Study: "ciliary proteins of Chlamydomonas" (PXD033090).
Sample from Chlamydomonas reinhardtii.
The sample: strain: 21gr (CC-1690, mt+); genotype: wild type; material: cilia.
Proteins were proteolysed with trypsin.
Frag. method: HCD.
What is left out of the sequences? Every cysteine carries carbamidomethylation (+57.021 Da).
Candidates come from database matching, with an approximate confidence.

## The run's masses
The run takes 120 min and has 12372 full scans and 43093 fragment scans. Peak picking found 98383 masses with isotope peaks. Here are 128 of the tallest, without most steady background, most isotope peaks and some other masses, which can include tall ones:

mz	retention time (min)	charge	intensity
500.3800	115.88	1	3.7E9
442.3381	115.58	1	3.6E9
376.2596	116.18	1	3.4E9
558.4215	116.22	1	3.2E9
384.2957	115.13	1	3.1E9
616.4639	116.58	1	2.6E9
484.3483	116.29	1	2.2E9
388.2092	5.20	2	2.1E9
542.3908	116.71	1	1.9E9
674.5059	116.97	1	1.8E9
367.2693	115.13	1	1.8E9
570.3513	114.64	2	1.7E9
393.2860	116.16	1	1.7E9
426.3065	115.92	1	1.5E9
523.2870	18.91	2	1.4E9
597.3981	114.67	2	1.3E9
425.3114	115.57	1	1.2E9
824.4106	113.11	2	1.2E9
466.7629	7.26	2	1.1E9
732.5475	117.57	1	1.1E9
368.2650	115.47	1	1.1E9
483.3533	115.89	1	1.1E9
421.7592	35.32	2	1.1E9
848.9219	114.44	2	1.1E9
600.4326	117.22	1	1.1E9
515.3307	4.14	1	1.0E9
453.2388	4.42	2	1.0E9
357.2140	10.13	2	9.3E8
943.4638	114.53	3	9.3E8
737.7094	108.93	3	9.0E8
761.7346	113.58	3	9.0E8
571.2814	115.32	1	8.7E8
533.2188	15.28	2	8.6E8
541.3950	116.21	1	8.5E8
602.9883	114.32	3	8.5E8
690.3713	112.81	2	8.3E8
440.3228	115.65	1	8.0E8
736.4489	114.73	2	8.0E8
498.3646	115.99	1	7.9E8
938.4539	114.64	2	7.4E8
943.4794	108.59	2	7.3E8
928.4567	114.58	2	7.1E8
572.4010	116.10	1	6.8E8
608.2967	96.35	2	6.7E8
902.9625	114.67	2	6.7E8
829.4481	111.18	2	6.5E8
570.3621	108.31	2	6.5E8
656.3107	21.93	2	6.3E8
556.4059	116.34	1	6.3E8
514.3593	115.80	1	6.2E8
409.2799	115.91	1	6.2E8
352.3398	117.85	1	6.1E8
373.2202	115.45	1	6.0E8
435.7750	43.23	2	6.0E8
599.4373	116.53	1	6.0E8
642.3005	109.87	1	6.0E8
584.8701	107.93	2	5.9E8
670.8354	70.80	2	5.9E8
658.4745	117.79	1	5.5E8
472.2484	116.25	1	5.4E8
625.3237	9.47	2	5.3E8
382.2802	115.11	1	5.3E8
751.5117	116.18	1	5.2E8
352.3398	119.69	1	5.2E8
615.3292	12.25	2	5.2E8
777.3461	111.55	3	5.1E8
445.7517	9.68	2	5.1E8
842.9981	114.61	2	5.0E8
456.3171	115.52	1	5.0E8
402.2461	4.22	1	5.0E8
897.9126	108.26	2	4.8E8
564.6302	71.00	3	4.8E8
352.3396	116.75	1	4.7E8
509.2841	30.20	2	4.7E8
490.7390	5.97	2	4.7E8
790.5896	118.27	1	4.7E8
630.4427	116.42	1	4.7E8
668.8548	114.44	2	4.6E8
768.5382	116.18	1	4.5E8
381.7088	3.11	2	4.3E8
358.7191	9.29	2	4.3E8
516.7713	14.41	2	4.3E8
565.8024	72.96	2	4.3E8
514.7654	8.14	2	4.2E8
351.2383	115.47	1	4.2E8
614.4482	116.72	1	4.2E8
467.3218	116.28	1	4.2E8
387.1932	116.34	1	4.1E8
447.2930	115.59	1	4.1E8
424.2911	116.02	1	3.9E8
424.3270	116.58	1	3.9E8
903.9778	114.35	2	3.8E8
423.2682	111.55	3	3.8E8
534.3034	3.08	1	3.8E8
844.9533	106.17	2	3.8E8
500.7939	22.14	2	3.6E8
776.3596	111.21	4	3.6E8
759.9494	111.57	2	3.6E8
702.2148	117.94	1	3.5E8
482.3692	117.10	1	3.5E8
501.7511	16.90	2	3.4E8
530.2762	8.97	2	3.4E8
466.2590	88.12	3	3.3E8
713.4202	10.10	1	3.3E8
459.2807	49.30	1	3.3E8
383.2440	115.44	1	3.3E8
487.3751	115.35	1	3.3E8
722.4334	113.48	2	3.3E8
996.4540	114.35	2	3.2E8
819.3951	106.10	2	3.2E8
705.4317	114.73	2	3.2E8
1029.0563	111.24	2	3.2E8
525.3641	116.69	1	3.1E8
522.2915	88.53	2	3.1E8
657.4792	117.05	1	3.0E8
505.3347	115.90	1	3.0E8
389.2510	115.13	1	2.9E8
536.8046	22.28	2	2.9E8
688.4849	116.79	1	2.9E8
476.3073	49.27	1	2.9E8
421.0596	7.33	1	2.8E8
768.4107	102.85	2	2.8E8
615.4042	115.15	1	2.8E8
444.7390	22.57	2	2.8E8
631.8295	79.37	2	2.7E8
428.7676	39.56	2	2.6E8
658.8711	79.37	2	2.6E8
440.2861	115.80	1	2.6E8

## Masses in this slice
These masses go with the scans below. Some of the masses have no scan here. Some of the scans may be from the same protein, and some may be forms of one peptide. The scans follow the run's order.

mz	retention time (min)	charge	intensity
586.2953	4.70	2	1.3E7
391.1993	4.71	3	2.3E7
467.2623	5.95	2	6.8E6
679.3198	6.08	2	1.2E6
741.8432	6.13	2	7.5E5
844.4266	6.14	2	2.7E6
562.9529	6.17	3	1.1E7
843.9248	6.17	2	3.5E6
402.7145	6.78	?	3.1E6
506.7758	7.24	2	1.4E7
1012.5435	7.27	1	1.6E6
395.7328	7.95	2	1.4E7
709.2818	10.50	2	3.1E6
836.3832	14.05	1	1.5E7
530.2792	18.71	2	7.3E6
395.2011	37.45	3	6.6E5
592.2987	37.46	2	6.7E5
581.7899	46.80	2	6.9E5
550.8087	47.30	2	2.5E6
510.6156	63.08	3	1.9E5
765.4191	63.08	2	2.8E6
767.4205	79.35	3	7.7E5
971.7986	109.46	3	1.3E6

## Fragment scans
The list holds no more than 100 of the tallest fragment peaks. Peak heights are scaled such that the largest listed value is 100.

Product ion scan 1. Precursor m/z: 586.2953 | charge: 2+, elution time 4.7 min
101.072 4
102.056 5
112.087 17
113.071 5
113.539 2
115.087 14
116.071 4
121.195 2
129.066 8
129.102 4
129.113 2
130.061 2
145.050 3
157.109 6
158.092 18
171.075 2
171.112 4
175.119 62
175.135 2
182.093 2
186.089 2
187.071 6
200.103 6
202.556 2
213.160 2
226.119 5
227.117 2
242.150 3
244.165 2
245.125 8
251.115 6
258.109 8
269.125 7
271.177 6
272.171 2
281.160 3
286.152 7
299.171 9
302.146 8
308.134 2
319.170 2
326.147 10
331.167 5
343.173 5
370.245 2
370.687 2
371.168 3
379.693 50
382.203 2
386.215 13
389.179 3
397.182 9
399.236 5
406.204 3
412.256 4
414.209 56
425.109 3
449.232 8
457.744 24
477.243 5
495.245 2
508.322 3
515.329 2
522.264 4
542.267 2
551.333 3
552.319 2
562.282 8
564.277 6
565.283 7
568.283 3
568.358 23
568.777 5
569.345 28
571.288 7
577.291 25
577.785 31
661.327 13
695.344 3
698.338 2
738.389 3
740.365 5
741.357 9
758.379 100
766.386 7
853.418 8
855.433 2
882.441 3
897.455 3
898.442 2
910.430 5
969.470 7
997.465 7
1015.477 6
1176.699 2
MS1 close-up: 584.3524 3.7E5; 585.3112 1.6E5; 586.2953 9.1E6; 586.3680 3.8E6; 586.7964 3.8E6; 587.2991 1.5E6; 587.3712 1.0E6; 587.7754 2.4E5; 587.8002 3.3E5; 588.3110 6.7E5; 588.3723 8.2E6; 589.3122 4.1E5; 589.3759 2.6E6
Annotated peaks:
- y1 +R, 175.12
- y3 +GS, 319.17
- y4 +S, 406.20
- y5 +A, 477.24
- y6 +S, 564.28
- y7 +P, 661.33
- y7++, 331.17
- y8 +P, 758.38
- y8++, 379.69
- y9++ +R, 457.74
- y10++ +E, 522.26
- b2 +AG, 129.07
- b3 +E, 258.11
- b4 +R, 414.21
- b7 +PPS, 695.34
- b8 +A, 766.39
- b9 +S, 853.42
- b10 +G, 910.43
- b11 +S, 997.47
- y1-H2O, 157.11
- y1-NH3, 158.09
- y2-NH3, 245.13
- y3-NH3, 302.15
- y4-NH3, 389.18
- y8-H2O, 740.37
- y8-NH3, 741.36
- y8-H2O++, 370.69
- y9-NH3, 897.46
- y9-NH3++, 449.23
- y11-NH3++, 542.27
- b4-NH3, 397.18
- a2, 101.07
- a4, 386.22
- a8, 738.39
- a10, 882.44
- a11, 969.47
- prec-H2O++, 577.29
- prec-NH3++, 577.79
- int(GE), 187.07
- int(ER), 286.15
- int(GER), 343.17
- immonium E, 102.06
- immonium R-NH3, 112.09
- immonium R, 129.11
Proposed peptide: AGERPPSASGSR
Reliability: confident
Source protein: SAM domain-containing protein (CHLRE_01g004550v5, A0A2K3E531)

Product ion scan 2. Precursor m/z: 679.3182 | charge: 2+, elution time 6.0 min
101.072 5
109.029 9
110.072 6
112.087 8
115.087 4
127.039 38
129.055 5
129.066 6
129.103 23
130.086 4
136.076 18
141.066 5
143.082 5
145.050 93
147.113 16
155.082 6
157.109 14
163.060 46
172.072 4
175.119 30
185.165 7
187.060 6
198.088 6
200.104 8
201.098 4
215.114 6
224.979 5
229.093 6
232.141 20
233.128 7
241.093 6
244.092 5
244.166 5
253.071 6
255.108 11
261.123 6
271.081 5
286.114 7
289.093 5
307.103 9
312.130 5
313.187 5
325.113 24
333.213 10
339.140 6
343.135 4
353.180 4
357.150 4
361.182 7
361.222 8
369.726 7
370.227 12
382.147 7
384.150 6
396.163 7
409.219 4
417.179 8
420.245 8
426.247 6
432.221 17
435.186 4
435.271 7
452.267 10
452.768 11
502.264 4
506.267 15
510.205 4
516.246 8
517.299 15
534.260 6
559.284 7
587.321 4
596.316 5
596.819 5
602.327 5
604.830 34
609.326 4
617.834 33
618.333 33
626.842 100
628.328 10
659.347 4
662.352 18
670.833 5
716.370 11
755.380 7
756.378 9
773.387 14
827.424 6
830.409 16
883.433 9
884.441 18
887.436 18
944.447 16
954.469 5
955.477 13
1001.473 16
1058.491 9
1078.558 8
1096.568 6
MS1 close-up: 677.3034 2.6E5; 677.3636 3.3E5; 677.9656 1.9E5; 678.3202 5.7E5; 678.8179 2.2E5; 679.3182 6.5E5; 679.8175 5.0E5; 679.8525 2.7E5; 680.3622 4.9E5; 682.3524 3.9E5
Annotated peaks:
- y1 +R, 175.12
- y2 +G, 232.14
- y3 +E, 361.18
- y4 +A, 432.22
- y6 +GI, 602.33
- y7 +G, 659.35
- y8 +G, 716.37
- y9 +G, 773.39
- y10 +G, 830.41
- y11 +G, 887.44
- y12 +G, 944.45
- y13 +G, 1001.47
- y14 +G, 1058.49
- b2 +AG, 129.07
- b6, 357.15
- y1-H2O, 157.11
- y2-NH3, 215.11
- y9-H2O, 755.38
- b6-H2O, 339.14
- b7-H2O, 396.16
- b9-H2O, 510.21
- a2, 101.07
- int(GGG), 172.07
- int(GGGG), 229.09
- immonium R-NH3, 112.09
Proposed peptide: AGGGGGGGGGGGGGIAEGR
Reliability: confident
Source protein: Uncharacterized protein (CHLRE_03g206700v5, A0A2K3DZ22)

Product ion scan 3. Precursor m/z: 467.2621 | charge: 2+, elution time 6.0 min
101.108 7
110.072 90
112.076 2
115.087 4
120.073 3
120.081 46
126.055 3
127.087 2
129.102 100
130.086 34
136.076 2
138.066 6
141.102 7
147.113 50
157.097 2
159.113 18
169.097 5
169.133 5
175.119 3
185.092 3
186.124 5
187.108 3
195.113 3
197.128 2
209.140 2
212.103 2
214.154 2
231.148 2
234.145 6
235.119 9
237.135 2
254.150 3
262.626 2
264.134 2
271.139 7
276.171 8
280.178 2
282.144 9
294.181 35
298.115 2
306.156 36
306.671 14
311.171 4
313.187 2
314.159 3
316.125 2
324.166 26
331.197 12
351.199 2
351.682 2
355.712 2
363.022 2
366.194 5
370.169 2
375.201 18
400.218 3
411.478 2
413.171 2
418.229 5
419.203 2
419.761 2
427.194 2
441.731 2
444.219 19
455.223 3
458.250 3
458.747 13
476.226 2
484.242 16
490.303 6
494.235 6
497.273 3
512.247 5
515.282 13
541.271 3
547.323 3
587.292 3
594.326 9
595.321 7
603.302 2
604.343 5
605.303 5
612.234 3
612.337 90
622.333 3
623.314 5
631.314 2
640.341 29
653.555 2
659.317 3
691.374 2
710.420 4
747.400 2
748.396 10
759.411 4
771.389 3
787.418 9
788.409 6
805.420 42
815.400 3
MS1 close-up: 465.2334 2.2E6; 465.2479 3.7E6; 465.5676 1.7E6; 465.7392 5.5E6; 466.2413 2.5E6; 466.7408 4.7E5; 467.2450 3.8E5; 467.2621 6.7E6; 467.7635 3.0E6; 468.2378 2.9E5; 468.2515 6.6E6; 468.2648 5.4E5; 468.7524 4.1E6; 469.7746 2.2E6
Annotated peaks:
- y1 +K, 147.11
- y2 +F, 294.18
- y4 +PV, 490.30
- y5 +G, 547.32
- y6 +G, 604.34
- y7 +S, 691.37
- y8 +G, 748.40
- y9 +G, 805.42
- b2 +KG, 186.12
- b6, 444.22
- b7 +P, 541.27
- b7++, 271.14
- b8 +V, 640.34
- b9 +F, 787.42
- y1-H2O, 129.10
- y1-NH3, 130.09
- y2-H2O, 276.17
- y8-NH3++, 366.19
- b2-NH3, 169.10
- b5-NH3, 370.17
- b6-NH3, 427.19
- b7-NH3++, 262.63
- b8-H2O, 622.33
- b8-NH3, 623.31
- a1, 101.11
- a9, 759.41
- prec-H2O++, 458.25
- prec-NH3++, 458.75
- int(GGP), 212.10
- int(GPV), 254.15
- int(GGPV), 311.17
- immonium F, 120.08
Proposed peptide: KGGSGGPVFK
Reliability: confident
Source protein: SAM domain-containing protein (CHLRE_01g004550v5, A0A2K3E531)

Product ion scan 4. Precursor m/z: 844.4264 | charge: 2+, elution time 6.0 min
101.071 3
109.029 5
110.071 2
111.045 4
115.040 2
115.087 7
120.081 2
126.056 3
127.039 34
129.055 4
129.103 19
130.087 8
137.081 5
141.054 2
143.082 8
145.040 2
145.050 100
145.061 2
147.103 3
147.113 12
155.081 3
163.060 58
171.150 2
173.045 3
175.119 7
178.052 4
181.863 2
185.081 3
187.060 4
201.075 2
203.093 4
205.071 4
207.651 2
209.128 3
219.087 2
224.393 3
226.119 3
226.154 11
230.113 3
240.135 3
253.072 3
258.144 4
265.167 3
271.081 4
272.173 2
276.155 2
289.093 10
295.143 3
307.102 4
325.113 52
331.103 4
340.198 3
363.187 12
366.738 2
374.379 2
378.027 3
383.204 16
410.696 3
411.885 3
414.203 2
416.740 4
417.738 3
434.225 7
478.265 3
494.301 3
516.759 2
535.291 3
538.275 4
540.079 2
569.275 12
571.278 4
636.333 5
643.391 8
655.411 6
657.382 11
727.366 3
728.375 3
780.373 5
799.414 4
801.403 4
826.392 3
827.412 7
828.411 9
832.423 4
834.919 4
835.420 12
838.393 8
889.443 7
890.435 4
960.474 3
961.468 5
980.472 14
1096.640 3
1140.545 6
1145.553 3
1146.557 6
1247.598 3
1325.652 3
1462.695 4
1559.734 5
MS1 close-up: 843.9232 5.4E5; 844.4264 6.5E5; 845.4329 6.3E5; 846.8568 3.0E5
Annotated peaks:
- y1 +K, 147.11
- y2 +E, 276.16
- y3 +S, 363.19
- y4 +A, 434.23
- y10, 832.42
- y11 +G, 889.44
- y12 +A, 960.47
- y15 +GGA, 1145.55
- b2 +KP, 226.15
- b8, 727.37
- b15, 1140.55
- y1-H2O, 129.10
- y1-NH3, 130.09
- y2-H2O, 258.14
- b2-NH3, 209.13
- prec-H2O++, 834.92
- immonium Q, 101.07
- b8 isotope, 728.38
- prec-H2O++ isotope, 835.42
- y15 isotope, 1146.56
Proposed peptide: KPSQTGGAAGGGGGGLASEK selected as M+1
Reliability: confident
Source protein: SAM domain-containing protein (CHLRE_01g004550v5, A0A2K3E531)

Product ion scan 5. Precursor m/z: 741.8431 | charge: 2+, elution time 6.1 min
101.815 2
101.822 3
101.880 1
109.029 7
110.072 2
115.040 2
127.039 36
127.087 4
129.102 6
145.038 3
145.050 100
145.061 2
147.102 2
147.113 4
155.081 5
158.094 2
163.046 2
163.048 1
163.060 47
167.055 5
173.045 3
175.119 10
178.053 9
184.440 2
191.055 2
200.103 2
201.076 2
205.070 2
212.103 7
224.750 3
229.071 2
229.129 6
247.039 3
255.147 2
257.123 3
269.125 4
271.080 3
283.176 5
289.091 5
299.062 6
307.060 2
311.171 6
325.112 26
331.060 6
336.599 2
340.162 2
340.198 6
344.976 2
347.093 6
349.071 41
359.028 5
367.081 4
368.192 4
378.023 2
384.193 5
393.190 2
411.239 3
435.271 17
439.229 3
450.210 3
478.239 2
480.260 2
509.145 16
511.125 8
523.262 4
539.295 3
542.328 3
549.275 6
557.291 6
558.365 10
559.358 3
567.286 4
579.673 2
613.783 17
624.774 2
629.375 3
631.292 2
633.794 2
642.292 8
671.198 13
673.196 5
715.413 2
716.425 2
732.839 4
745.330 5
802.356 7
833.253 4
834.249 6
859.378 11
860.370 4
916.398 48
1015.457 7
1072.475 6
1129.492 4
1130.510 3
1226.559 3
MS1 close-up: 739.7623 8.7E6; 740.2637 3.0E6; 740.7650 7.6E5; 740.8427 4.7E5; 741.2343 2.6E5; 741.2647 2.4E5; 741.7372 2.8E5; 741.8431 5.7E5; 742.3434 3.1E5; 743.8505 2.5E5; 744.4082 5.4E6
Annotated peaks:
- y1 +R, 175.12
- y9, 631.29
- y11 +GG, 745.33
- y12 +G, 802.36
- y13 +G, 859.38
- y14 +G, 916.40
- y15 +V, 1015.46
- y16 +G, 1072.48
- y17 +G, 1129.49
- y18 +P, 1226.56
- y18++, 613.78
- y19++ +G, 642.29
- b3 +AGA, 200.10
- b4 +G, 257.12
- b8, 567.29
- y1-NH3, 158.09
- y19-NH3++, 633.79
- b6-H2O, 393.19
- b7-H2O, 450.21
- b8-H2O, 549.28
- a4, 229.13
- a8, 539.30
- prec-H2O++, 732.84
- int(GPG), 212.10
- int(GPGG), 269.13
- int(PGGV), 311.17
- int(PGGVG), 368.19
Proposed peptide: AGAGPGGVGGGGGGGGGGGGGR
Reliability: confident
Source protein: Uncharacterized protein (CHLRE_03g206700v5, A0A2K3DZ22)

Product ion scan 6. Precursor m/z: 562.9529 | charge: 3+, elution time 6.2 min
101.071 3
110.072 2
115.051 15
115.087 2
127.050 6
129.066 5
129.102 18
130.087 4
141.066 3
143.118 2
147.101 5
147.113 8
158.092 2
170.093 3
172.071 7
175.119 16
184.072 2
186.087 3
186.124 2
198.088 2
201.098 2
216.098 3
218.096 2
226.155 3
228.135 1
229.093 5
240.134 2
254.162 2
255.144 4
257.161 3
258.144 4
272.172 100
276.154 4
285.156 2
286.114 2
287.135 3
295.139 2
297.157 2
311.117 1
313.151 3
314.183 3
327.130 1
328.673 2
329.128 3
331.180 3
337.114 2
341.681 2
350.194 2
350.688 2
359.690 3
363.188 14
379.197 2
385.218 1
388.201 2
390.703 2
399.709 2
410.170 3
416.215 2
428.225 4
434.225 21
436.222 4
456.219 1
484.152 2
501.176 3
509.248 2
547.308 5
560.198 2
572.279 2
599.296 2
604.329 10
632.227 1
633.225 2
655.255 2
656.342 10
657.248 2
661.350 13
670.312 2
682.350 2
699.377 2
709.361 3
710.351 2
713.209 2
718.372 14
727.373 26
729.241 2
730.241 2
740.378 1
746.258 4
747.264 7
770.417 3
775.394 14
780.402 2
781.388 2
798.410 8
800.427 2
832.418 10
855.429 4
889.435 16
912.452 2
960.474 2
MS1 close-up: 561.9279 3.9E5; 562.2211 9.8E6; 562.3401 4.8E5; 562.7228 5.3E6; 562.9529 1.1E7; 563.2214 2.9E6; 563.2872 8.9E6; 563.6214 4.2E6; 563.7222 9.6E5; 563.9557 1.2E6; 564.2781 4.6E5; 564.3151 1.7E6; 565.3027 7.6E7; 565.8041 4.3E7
Annotated peaks:
- y1 +K, 147.11
- y2 +E, 276.15
- y3 +S, 363.19
- y4 +A, 434.23
- y5 +L, 547.31
- y6 +G, 604.33
- y7 +G, 661.35
- y7++, 331.18
- y8 +G, 718.37
- y8++, 359.69
- y9 +G, 775.39
- y9++, 388.20
- y10 +G, 832.42
- y11 +G, 889.44
- y12 +A, 960.47
- b2 +KP, 226.16
- b7, 656.34
- b7++, 328.67
- b8 +A, 727.37
- b9 +A, 798.41
- b9++, 399.71
- b10 +G, 855.43
- b11 +G, 912.45
- y1-H2O, 129.10
- y1-NH3, 130.09
- y2-H2O, 258.14
- y4-H2O, 416.22
- y8-H2O++, 350.69
- y9-H2O++, 379.20
- b8-H2O, 709.36
- b8-NH3, 710.35
- b9-H2O, 780.40
- b9-NH3, 781.39
- b9-H2O++, 390.70
- a8, 699.38
- a9, 770.42
- int(GG), 115.05
- int(GA), 129.07
- int(GGG), 172.07
- int(GGA), 186.09
- int(SQ-H2O), 198.09
- int(SQ), 216.10
- int(GGL), 228.14
- int(GGGG), 229.09
- int(GGGL), 285.16
- int(QTG), 287.14
- int(PSQ-H2O), 295.14
- int(PSQ), 313.15
- immonium Q, 101.07
Proposed peptide: KPSQTGGAAGGGGGGLASEK
Reliability: confident
Source protein: SAM domain-containing protein (CHLRE_01g004550v5, A0A2K3E531)

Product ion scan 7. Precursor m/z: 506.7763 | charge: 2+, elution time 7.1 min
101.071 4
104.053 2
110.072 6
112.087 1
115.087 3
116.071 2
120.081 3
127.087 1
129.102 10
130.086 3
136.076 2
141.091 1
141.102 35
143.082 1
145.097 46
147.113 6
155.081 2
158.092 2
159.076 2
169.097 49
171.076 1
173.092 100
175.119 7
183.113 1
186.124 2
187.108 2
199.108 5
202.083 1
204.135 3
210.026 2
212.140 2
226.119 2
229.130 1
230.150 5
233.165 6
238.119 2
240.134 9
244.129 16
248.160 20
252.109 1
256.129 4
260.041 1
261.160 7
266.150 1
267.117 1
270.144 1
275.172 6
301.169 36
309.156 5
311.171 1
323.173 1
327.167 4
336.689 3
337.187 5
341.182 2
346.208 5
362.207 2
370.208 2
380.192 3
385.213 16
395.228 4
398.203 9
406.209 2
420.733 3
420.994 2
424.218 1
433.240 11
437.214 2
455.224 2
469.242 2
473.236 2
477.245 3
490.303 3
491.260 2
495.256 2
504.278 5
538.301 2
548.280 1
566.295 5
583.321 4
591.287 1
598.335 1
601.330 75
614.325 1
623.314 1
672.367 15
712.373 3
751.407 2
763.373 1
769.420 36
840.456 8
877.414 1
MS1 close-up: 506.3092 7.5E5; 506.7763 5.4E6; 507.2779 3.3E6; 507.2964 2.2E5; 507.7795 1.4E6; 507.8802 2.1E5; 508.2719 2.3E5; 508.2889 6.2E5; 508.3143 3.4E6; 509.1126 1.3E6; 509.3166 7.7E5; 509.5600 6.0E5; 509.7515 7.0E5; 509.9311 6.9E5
Annotated peaks:
- y1 +K, 147.11
- y2 +G, 204.14
- y3 +A, 275.17
- y4 +A, 346.21
- y5 +S, 433.24
- y6 +A, 504.28
- y7 +P, 601.33
- y7++, 301.17
- y8 +A, 672.37
- y8++, 336.69
- y9 +P, 769.42
- y9++, 385.21
- y10 +A, 840.46
- y10++, 420.73
- b2 +TA, 173.09
- b3 +A, 244.13
- b4 +P, 341.18
- y1-H2O, 129.10
- y1-NH3, 130.09
- y2-H2O, 186.12
- y2-NH3, 187.11
- y7-H2O, 583.32
- y9-H2O, 751.41
- b2-H2O, 155.08
- b3-H2O, 226.12
- b4-H2O, 323.17
- b6-H2O, 491.26
- a2, 145.10
- int(AA-CO), 115.09
- int(AP-CO), 141.10
- int(AA), 143.08
- int(AS), 159.08
- int(AP), 169.10
- int(PAS-H2O), 238.12
- int(AAP), 240.13
- int(PAS), 256.13
- int(PAP), 266.15
- int(AAPA), 311.17
- int(APAS), 327.17
- int(APAP), 337.19
- int(PASAA), 398.20
- int(PAPAS), 424.22
- int(PASAAG), 455.22
- int(PAPASA), 495.26
Proposed peptide: TAAPAPASAAGK
Reliability: confident
Source protein: SAM domain-containing protein (CHLRE_01g004550v5, A0A2K3E531)

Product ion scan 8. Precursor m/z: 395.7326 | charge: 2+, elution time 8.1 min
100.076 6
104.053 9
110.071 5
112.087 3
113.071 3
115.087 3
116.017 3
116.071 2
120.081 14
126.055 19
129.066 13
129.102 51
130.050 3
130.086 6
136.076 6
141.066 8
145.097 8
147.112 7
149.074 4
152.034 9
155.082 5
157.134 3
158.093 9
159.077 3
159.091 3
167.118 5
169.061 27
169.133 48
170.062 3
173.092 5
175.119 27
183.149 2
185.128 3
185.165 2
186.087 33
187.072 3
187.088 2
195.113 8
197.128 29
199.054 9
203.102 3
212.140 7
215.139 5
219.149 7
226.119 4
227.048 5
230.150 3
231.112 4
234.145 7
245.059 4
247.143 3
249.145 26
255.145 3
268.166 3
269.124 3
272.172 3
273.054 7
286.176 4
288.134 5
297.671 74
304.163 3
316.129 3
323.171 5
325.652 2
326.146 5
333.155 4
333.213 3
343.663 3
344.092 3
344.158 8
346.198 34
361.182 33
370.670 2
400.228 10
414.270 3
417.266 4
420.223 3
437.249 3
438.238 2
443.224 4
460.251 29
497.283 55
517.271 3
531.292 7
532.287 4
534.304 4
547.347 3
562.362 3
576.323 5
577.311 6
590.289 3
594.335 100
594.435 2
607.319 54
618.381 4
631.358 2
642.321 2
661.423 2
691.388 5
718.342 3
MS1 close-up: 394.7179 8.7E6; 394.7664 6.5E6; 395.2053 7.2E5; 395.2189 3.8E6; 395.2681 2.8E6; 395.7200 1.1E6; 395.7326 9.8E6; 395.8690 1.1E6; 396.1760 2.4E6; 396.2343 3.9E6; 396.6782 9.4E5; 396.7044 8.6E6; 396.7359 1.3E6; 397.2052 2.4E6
Annotated peaks:
- y1 +R, 175.12
- y2 +P, 272.17
- y4 +GA, 400.23
- y5 +P, 497.28
- y5++, 249.15
- y6 +P, 594.34
- y6++, 297.67
- y7 +P, 691.39
- y7++, 346.20
- b2 +VP, 197.13
- y1-NH3, 158.09
- y2-NH3, 255.15
- y6-NH3, 577.31
- a2, 169.13
- int(GA), 129.07
- int(PG), 155.08
- int(PP-CO), 167.12
- int(PP), 195.11
- int(PGA), 226.12
- int(PPGA), 323.17
- int(PPPGA), 420.22
- immonium R-NH3, 112.09
Proposed peptide: VPPPGAPR
Reliability: confident
Source protein: SAM domain-containing protein (CHLRE_01g004550v5, A0A2K3E531)

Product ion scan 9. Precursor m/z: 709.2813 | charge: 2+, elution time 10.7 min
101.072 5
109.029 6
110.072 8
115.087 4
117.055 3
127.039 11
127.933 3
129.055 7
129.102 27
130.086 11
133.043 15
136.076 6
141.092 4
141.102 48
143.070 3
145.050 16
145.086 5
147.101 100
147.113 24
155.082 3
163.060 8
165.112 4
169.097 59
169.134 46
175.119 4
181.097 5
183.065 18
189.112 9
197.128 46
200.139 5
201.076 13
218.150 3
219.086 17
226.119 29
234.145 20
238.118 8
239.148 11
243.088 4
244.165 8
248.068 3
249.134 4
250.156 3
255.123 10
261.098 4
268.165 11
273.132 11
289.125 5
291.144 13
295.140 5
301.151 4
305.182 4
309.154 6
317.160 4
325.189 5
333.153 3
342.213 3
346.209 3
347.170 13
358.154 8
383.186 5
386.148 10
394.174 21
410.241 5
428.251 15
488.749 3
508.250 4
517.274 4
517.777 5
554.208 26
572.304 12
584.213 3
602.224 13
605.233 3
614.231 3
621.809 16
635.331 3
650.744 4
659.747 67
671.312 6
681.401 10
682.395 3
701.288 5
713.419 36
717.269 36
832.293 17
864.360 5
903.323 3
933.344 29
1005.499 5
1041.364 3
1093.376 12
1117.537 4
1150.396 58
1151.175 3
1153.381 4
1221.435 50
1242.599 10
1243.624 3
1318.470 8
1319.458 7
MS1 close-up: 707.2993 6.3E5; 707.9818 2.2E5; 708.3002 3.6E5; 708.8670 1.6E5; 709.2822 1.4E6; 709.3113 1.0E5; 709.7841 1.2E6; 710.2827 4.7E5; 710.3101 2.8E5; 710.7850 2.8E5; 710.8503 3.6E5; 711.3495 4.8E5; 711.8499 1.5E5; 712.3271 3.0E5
Annotated peaks:
- y1 +K, 147.11
- y2 +S, 234.15
- y3 +C, 394.17
- y4 +C, 554.21
- y5 +Y, 717.27
- y6 +D, 832.29
- y7 +T, 933.34
- y8 +C, 1093.38
- y9 +G, 1150.40
- y10 +A, 1221.44
- y11++ +P, 659.75
- b2 +VP, 197.13
- b3 +A, 268.17
- b4 +G, 325.19
- b7 +CTD, 701.29
- b8 +Y, 864.36
- y1-H2O, 129.10
- y1-NH3, 130.09
- y11-H2O++, 650.74
- b3-H2O, 250.16
- a2, 169.13
- int(PA-CO), 141.10
- int(PA), 169.10
- int(PAG), 226.12
- int(CS), 248.07
- int(PAGC), 386.15
- int(PAGCTD), 602.22
- immonium C(cam), 133.04
- immonium Y, 136.08
Proposed peptide: VPAGCTDYCCSK
Reliability: confident
Source protein: Pherophorin-C2 protein (Q3HTK5)

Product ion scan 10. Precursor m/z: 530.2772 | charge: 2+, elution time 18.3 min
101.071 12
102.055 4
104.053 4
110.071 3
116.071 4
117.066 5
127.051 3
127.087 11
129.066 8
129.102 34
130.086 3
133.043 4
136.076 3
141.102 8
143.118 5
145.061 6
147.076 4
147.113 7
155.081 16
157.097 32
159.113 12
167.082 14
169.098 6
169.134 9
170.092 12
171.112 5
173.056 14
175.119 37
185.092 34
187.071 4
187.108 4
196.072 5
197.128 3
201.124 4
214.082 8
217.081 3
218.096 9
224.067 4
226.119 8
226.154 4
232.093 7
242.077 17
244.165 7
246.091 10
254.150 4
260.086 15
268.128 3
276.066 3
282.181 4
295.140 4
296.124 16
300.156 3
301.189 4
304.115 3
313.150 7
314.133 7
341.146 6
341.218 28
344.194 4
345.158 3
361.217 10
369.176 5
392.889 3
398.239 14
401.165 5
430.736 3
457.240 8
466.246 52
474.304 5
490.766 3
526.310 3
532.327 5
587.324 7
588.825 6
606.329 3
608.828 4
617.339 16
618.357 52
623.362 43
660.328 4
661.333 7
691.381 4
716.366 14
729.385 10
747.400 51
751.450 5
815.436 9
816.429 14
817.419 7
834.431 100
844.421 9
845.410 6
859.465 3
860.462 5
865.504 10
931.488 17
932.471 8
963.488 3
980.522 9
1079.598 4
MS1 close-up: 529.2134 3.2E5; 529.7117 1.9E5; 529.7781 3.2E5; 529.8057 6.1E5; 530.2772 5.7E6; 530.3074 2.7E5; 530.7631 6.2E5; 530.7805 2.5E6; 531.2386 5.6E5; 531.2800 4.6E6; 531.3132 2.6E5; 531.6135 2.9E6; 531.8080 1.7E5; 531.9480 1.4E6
Annotated peaks:
- y1 +R, 175.12
- y3 +SV, 361.22
- y4 +L, 474.30
- y6 +SG, 618.36
- y7 +E, 747.40
- y8 +S, 834.43
- y9 +P, 931.49
- y9++, 466.25
- b2 +GA, 129.07
- b3 +P, 226.12
- b4 +S, 313.15
- y3-NH3, 344.19
- y7-H2O, 729.39
- y8-H2O, 816.43
- y9-H2O++, 457.24
- b4-H2O, 295.14
- a2, 101.07
- int(PSE-H2O), 296.12
- int(SES), 304.12
- int(PSE), 314.13
- int(PSES), 401.17
- immonium E, 102.06
Proposed peptide: GAPSESGLSVR
Reliability: confident
Source protein: SAM domain-containing protein (CHLRE_01g004550v5, A0A2K3E531)

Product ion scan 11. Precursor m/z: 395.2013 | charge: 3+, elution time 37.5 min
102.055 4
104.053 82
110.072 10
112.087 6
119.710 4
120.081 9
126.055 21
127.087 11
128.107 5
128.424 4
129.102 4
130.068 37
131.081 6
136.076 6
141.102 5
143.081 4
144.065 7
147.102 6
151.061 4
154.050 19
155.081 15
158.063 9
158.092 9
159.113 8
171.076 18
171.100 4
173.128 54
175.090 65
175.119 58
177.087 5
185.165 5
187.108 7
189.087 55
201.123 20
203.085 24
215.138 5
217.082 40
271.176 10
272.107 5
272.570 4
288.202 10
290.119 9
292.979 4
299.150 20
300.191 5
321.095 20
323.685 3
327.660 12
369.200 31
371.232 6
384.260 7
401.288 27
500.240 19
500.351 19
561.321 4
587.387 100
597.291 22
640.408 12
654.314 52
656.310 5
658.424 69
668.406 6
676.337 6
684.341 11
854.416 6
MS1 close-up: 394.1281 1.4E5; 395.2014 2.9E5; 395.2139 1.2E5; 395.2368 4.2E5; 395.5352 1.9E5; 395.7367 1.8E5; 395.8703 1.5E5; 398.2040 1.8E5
Annotated peaks:
- y1 +R, 175.12
- y3 +GH, 369.20
- y4 +M, 500.24
- y5 +P, 597.29
- y5++, 299.15
- y6 +G, 654.31
- y6++, 327.66
- b2 +SE, 217.08
- y1-NH3, 158.09
- a2, 189.09
- immonium E, 102.06
- immonium M, 104.05
- immonium H, 110.07
- immonium R-NH3, 112.09
Proposed peptide: SELSIGPMGHR
Reliability: confident
Source protein: SAM domain-containing protein (CHLRE_01g004550v5, A0A2K3E531)
Probable co-eluting peptide: MASVLLR/2 at m/z 395.24, with b2 203.09, y2 288.20, b3 290.12, y3 401.29, y5 587.39, y6 658.42

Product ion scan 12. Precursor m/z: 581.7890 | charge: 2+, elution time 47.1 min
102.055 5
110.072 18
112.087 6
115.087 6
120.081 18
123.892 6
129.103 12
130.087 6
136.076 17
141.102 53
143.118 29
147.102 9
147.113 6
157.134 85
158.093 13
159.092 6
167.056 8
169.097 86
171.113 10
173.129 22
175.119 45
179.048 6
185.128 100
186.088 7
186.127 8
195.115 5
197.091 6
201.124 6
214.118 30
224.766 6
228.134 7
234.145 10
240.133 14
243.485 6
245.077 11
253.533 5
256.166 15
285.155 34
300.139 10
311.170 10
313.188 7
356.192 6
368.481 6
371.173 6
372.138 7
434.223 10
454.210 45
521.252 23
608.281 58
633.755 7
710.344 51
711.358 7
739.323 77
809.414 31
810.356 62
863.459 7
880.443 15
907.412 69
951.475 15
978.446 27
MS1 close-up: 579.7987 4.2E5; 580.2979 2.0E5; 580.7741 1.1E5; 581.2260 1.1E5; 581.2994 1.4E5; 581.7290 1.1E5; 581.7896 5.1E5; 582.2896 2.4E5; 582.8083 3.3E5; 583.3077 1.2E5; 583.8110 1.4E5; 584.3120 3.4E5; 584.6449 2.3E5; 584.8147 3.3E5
Annotated peaks:
- y1 +R, 175.12
- y4 +MAG, 434.22
- y5 +S, 521.25
- y6 +S, 608.28
- y7 +M, 739.32
- y8 +A, 810.36
- y9 +P, 907.41
- y9++, 454.21
- y10 +A, 978.45
- b2 +AI, 185.13
- b3 +A, 256.17
- y1-NH3, 158.09
- a2, 157.13
- int(AP-CO), 141.10
- int(AP), 169.10
- int(APA), 240.13
- int(PAM), 300.14
- int(APAM), 371.17
- immonium R-NH3, 112.09
Proposed peptide: AIAPAMSSMAGR
Reliability: confident
Source protein: Pherophorin-C2 protein (Q3HTK5)

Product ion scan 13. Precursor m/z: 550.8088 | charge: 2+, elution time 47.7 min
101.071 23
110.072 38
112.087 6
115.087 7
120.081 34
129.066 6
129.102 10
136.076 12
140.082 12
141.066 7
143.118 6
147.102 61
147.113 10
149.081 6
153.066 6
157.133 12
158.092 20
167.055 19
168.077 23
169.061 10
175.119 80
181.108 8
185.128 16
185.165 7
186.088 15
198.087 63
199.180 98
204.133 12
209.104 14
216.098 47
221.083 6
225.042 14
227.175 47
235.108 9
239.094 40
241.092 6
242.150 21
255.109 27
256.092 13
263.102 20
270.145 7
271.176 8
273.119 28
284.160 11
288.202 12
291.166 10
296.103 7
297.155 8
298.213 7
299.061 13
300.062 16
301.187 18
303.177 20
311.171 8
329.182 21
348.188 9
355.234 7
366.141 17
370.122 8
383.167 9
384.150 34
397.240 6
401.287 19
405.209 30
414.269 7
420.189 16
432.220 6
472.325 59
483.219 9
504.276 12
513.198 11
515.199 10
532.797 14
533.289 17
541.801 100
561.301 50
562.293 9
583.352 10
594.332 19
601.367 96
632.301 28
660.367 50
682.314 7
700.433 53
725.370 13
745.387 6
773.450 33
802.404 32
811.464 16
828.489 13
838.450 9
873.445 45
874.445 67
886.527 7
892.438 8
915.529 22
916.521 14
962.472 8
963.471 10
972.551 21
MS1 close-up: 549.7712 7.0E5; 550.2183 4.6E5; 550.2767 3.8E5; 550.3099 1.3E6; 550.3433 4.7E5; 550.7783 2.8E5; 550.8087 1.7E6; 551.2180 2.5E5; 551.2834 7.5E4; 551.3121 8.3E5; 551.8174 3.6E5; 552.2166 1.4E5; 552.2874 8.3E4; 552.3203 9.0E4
Annotated peaks:
- y1 +R, 175.12
- y2 +I, 288.20
- y3 +L, 401.29
- y4 +A, 472.33
- y5 +E, 601.37
- y5++, 301.19
- y6 +V, 700.43
- y7 +Q, 828.49
- y8 +S, 915.53
- y9 +G, 972.55
- b2 +QG, 186.09
- b3 +S, 273.12
- y2-NH3, 271.18
- y5-H2O, 583.35
- y7-NH3, 811.46
- b2-H2O, 168.08
- b2-NH3, 169.06
- b3-H2O, 255.11
- b3-NH3, 256.09
- b4-H2O, 383.17
- b4-NH3, 384.15
- b5-NH3, 483.22
- b7-H2O, 682.31
- a1, 101.07
- a2, 158.09
- prec-H2O++, 541.80
- int(ALI), 298.21
- immonium R-NH3, 112.09
Proposed peptide: QGSQVEALIR
Reliability: confident
Source protein: SAM domain-containing protein (CHLRE_01g004550v5, A0A2K3E531)
Probable co-eluting peptide: GSALLVGVGGSGK/2 at m/z 551.32, with y1 147.11, y2 204.13, b3 216.10, y3 291.17, b4 329.18, y4 348.19, y5 405.21, y6 504.28, y7 561.30, y8 660.37, y9 773.45

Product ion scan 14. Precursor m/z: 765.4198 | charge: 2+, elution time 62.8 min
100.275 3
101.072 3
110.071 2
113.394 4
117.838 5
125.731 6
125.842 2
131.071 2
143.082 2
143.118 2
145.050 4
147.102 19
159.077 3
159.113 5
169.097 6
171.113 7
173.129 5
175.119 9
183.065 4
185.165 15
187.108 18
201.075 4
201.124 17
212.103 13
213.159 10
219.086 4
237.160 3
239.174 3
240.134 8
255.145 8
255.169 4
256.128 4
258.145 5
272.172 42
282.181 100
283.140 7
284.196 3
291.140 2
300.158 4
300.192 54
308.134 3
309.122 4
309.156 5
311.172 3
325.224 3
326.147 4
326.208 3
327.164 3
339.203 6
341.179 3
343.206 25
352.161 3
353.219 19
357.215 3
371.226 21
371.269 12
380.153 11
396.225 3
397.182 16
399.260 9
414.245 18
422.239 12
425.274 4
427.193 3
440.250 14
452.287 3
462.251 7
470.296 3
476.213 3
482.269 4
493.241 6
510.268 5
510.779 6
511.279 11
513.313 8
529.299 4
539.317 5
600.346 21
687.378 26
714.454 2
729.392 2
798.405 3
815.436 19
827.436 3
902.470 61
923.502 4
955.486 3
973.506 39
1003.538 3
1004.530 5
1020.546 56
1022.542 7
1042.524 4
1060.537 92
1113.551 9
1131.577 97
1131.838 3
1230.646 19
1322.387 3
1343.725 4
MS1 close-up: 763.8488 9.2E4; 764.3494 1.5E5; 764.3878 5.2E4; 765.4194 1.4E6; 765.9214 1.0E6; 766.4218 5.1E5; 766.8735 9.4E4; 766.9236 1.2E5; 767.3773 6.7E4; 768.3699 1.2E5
Annotated peaks:
- y1 +R, 175.12
- y2 +P, 272.17
- y3 +A, 343.21
- y4 +A, 414.25
- y5 +V, 513.31
- y6 +S, 600.35
- y7 +S, 687.38
- y8 +Q, 815.44
- y9 +S, 902.47
- y10 +A, 973.51
- y11 +S, 1060.54
- y12 +A, 1131.58
- y13 +V, 1230.65
- y14 +L, 1343.73
- b2 +VS, 187.11
- b3 +L, 300.19
- b4 +V, 399.26
- b5 +A, 470.30
- y2-NH3, 255.15
- y8-NH3, 798.41
- y10-H2O, 955.49
- y11-H2O, 1042.52
- b2-H2O, 169.10
- b3-H2O, 282.18
- b5-H2O, 452.29
- b6-H2O, 539.32
- a2, 159.11
- int(AA), 143.08
- int(VA-CO), 143.12
- int(AS), 159.08
- int(VA), 171.11
- int(SL-CO), 173.13
- int(LV-CO), 185.17
- int(SL), 201.12
- int(LV), 213.16
- int(AAP), 240.13
- int(VAS), 258.15
- int(LVA), 284.20
- int(VAAP), 339.20
- int(SLVA), 371.23
- immonium Q, 101.07
Proposed peptide: VSLVASASQSSVAAPR
Reliability: confident
Source protein: SAM domain-containing protein (CHLRE_01g004550v5, A0A2K3E531)

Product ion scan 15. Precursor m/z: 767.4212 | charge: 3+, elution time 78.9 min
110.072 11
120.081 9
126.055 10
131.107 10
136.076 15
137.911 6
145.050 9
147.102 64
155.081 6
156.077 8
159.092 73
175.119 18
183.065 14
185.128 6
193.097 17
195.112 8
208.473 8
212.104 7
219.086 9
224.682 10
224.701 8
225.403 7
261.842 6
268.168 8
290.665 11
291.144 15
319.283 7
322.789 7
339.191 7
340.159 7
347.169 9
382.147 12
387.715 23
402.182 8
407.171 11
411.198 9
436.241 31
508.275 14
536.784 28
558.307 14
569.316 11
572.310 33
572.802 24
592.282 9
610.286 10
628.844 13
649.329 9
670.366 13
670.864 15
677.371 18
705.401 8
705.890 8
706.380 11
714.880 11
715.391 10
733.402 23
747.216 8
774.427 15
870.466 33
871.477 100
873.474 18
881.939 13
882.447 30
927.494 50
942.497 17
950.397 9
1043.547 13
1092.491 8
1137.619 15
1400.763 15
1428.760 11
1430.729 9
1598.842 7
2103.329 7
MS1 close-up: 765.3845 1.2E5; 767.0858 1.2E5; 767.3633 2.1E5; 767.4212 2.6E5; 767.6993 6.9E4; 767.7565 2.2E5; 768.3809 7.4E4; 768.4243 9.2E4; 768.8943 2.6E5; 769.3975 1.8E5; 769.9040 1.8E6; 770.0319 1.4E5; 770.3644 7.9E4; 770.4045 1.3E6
Annotated peaks:
- y1 +R, 175.12
- y6++, 290.67
- y7 +P, 677.37
- y7++, 339.19
- y8 +P, 774.43
- y8++, 387.72
- y9 +P, 871.48
- y9++, 436.24
- y11 +TA, 1043.55
- b7, 733.40
- b11++, 508.28
- b12++ +G, 536.78
- b13++ +A, 572.31
- b14++ +L, 628.84
- b16 +TA, 1428.76
- b16++, 714.88
- b7-H2O, 715.39
- b9-NH3, 870.47
- b10-NH3, 927.49
- b15-H2O++, 670.37
- b15-NH3++, 670.86
- b16-H2O++, 705.89
- b16-NH3++, 706.38
- a16, 1400.76
- int(PG), 155.08
- int(AL), 185.13
- int(PP), 195.11
- int(PGG), 212.10
- int(PGGAG), 340.16
- int(PGGAGA), 411.20
- immonium H, 110.07
Proposed peptide: HRPASALPGGAGALTAPPPPPGGPR selected as M+1
Reliability: fairly confident
Source protein: SAM domain-containing protein (CHLRE_01g004550v5, A0A2K3E531)

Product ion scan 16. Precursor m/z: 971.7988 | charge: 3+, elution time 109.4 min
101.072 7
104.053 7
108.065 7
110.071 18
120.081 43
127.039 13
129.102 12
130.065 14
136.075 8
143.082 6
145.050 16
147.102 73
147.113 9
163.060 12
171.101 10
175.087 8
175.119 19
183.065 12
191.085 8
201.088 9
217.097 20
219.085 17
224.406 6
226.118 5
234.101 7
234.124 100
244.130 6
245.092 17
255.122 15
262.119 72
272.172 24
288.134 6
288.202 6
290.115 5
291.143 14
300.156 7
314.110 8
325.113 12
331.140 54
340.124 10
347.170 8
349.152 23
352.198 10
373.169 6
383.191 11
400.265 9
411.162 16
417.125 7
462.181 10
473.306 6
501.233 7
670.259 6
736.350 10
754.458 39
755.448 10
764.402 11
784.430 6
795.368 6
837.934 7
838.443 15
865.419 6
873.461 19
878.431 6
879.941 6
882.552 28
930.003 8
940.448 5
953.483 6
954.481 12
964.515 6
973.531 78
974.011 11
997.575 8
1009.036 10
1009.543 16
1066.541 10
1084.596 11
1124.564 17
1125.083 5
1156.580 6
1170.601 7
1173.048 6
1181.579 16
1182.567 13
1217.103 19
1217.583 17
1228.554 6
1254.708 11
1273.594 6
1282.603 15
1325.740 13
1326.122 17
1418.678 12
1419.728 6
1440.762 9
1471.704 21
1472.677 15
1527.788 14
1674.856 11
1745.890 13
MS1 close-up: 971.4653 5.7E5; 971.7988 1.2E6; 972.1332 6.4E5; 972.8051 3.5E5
Annotated peaks:
- y1 +R, 175.12
- y2 +P, 272.17
- y3 +K, 400.27
- y7, 754.46
- y8 +K, 882.55
- y9 +D, 997.58
- y10 +S, 1084.60
- y12 +GL, 1254.71
- y13 +A, 1325.74
- y14 +D, 1440.76
- y15 +S, 1527.79
- y15++, 764.40
- y16 +F, 1674.86
- y16++, 837.93
- y17 +A, 1745.89
- y17++, 873.46
- y18++ +I, 930.00
- y19++ +S, 973.53
- y20++ +A, 1009.04
- y21++ +D, 1066.54
- y23++ +DD, 1181.58
- y24++ +A, 1217.10
- y25++ +M, 1282.60
- y26++ +S, 1326.12
- b2 +NF, 262.12
- b3 +S, 349.15
- y19-H2O++, 964.52
- y23-NH3++, 1173.05
- y25-H2O++, 1273.59
- b2-NH3, 245.09
- b3-H2O, 331.14
- b4-H2O, 462.18
- a2, 234.12
- int(DK), 244.13
- int(SMA), 290.12
- int(GLSD), 373.17
- int(ADDD), 417.13
- immonium M, 104.05
- immonium F, 120.08
- y16++ isotope, 838.44
- y20++ isotope, 1009.54
Proposed peptide: NFSMADDDASIAFSDAGLSDKPASVKPR selected as M+1
Reliability: confident
Source protein: SAM domain-containing protein (CHLRE_01g004550v5, A0A2K3E531)

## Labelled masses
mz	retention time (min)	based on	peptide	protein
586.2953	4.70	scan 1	AGERPPSASGSR	SAM domain-containing protein (A0A2K3E531)
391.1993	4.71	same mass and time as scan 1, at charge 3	AGERPPSASGSR	SAM domain-containing protein (A0A2K3E531)
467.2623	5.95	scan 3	KGGSGGPVFK	SAM domain-containing protein (A0A2K3E531)
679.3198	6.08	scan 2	AGGGGGGGGGGGGGIAEGR	Uncharacterized protein (A0A2K3DZ22)
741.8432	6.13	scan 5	AGAGPGGVGGGGGGGGGGGGGR	Uncharacterized protein (A0A2K3DZ22)
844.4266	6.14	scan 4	KPSQTGGAAGGGGGGLASEK selected as M+1	SAM domain-containing protein (A0A2K3E531)
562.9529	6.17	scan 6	KPSQTGGAAGGGGGGLASEK	SAM domain-containing protein (A0A2K3E531)
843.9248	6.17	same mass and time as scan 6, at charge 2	KPSQTGGAAGGGGGGLASEK	SAM domain-containing protein (A0A2K3E531)
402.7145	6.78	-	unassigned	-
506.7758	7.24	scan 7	TAAPAPASAAGK	SAM domain-containing protein (A0A2K3E531)
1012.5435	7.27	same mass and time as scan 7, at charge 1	TAAPAPASAAGK	SAM domain-containing protein (A0A2K3E531)
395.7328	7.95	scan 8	VPPPGAPR	SAM domain-containing protein (A0A2K3E531)
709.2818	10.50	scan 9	VPAGCTDYCCSK	Pherophorin-C2 protein (Q3HTK5)
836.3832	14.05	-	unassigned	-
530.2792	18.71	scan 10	GAPSESGLSVR	SAM domain-containing protein (A0A2K3E531)
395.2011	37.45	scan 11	SELSIGPMGHR	SAM domain-containing protein (A0A2K3E531)
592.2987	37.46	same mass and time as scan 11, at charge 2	SELSIGPMGHR	SAM domain-containing protein (A0A2K3E531)
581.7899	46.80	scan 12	AIAPAMSSMAGR	Pherophorin-C2 protein (Q3HTK5)
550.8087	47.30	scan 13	QGSQVEALIR	SAM domain-containing protein (A0A2K3E531)
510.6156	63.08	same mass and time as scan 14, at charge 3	VSLVASASQSSVAAPR	SAM domain-containing protein (A0A2K3E531)
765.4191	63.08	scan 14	VSLVASASQSSVAAPR	SAM domain-containing protein (A0A2K3E531)
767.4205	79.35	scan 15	HRPASALPGGAGALTAPPPPPGGPR selected as M+1	SAM domain-containing protein (A0A2K3E531)
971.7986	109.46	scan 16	NFSMADDDASIAFSDAGLSDKPASVKPR selected as M+1	SAM domain-containing protein (A0A2K3E531)

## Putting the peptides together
- Scans 1, 3, 4, 6, 7, 8, 10, 11, 13, 14, 15 and 16: 11 peptides of SAM domain-containing protein (CHLRE_01g004550v5, A0A2K3E531). These scans cover residues 70-117, 320-330, 334-345, 416-431, 436-447, 512-521, 580-587, 628-637, 684-694 and 739-763 of its 1306 residues.
- Scans 2 and 5: 2 peptides of Uncharacterized protein (CHLRE_03g206700v5, A0A2K3DZ22). These scans cover residues 1010-1028 and 1201-1222 of its 1713 residues.
- Scans 9 and 12: 2 peptides of Pherophorin-C2 protein (Q3HTK5). These scans cover residues 63-74 and 712-723 of its 853 residues.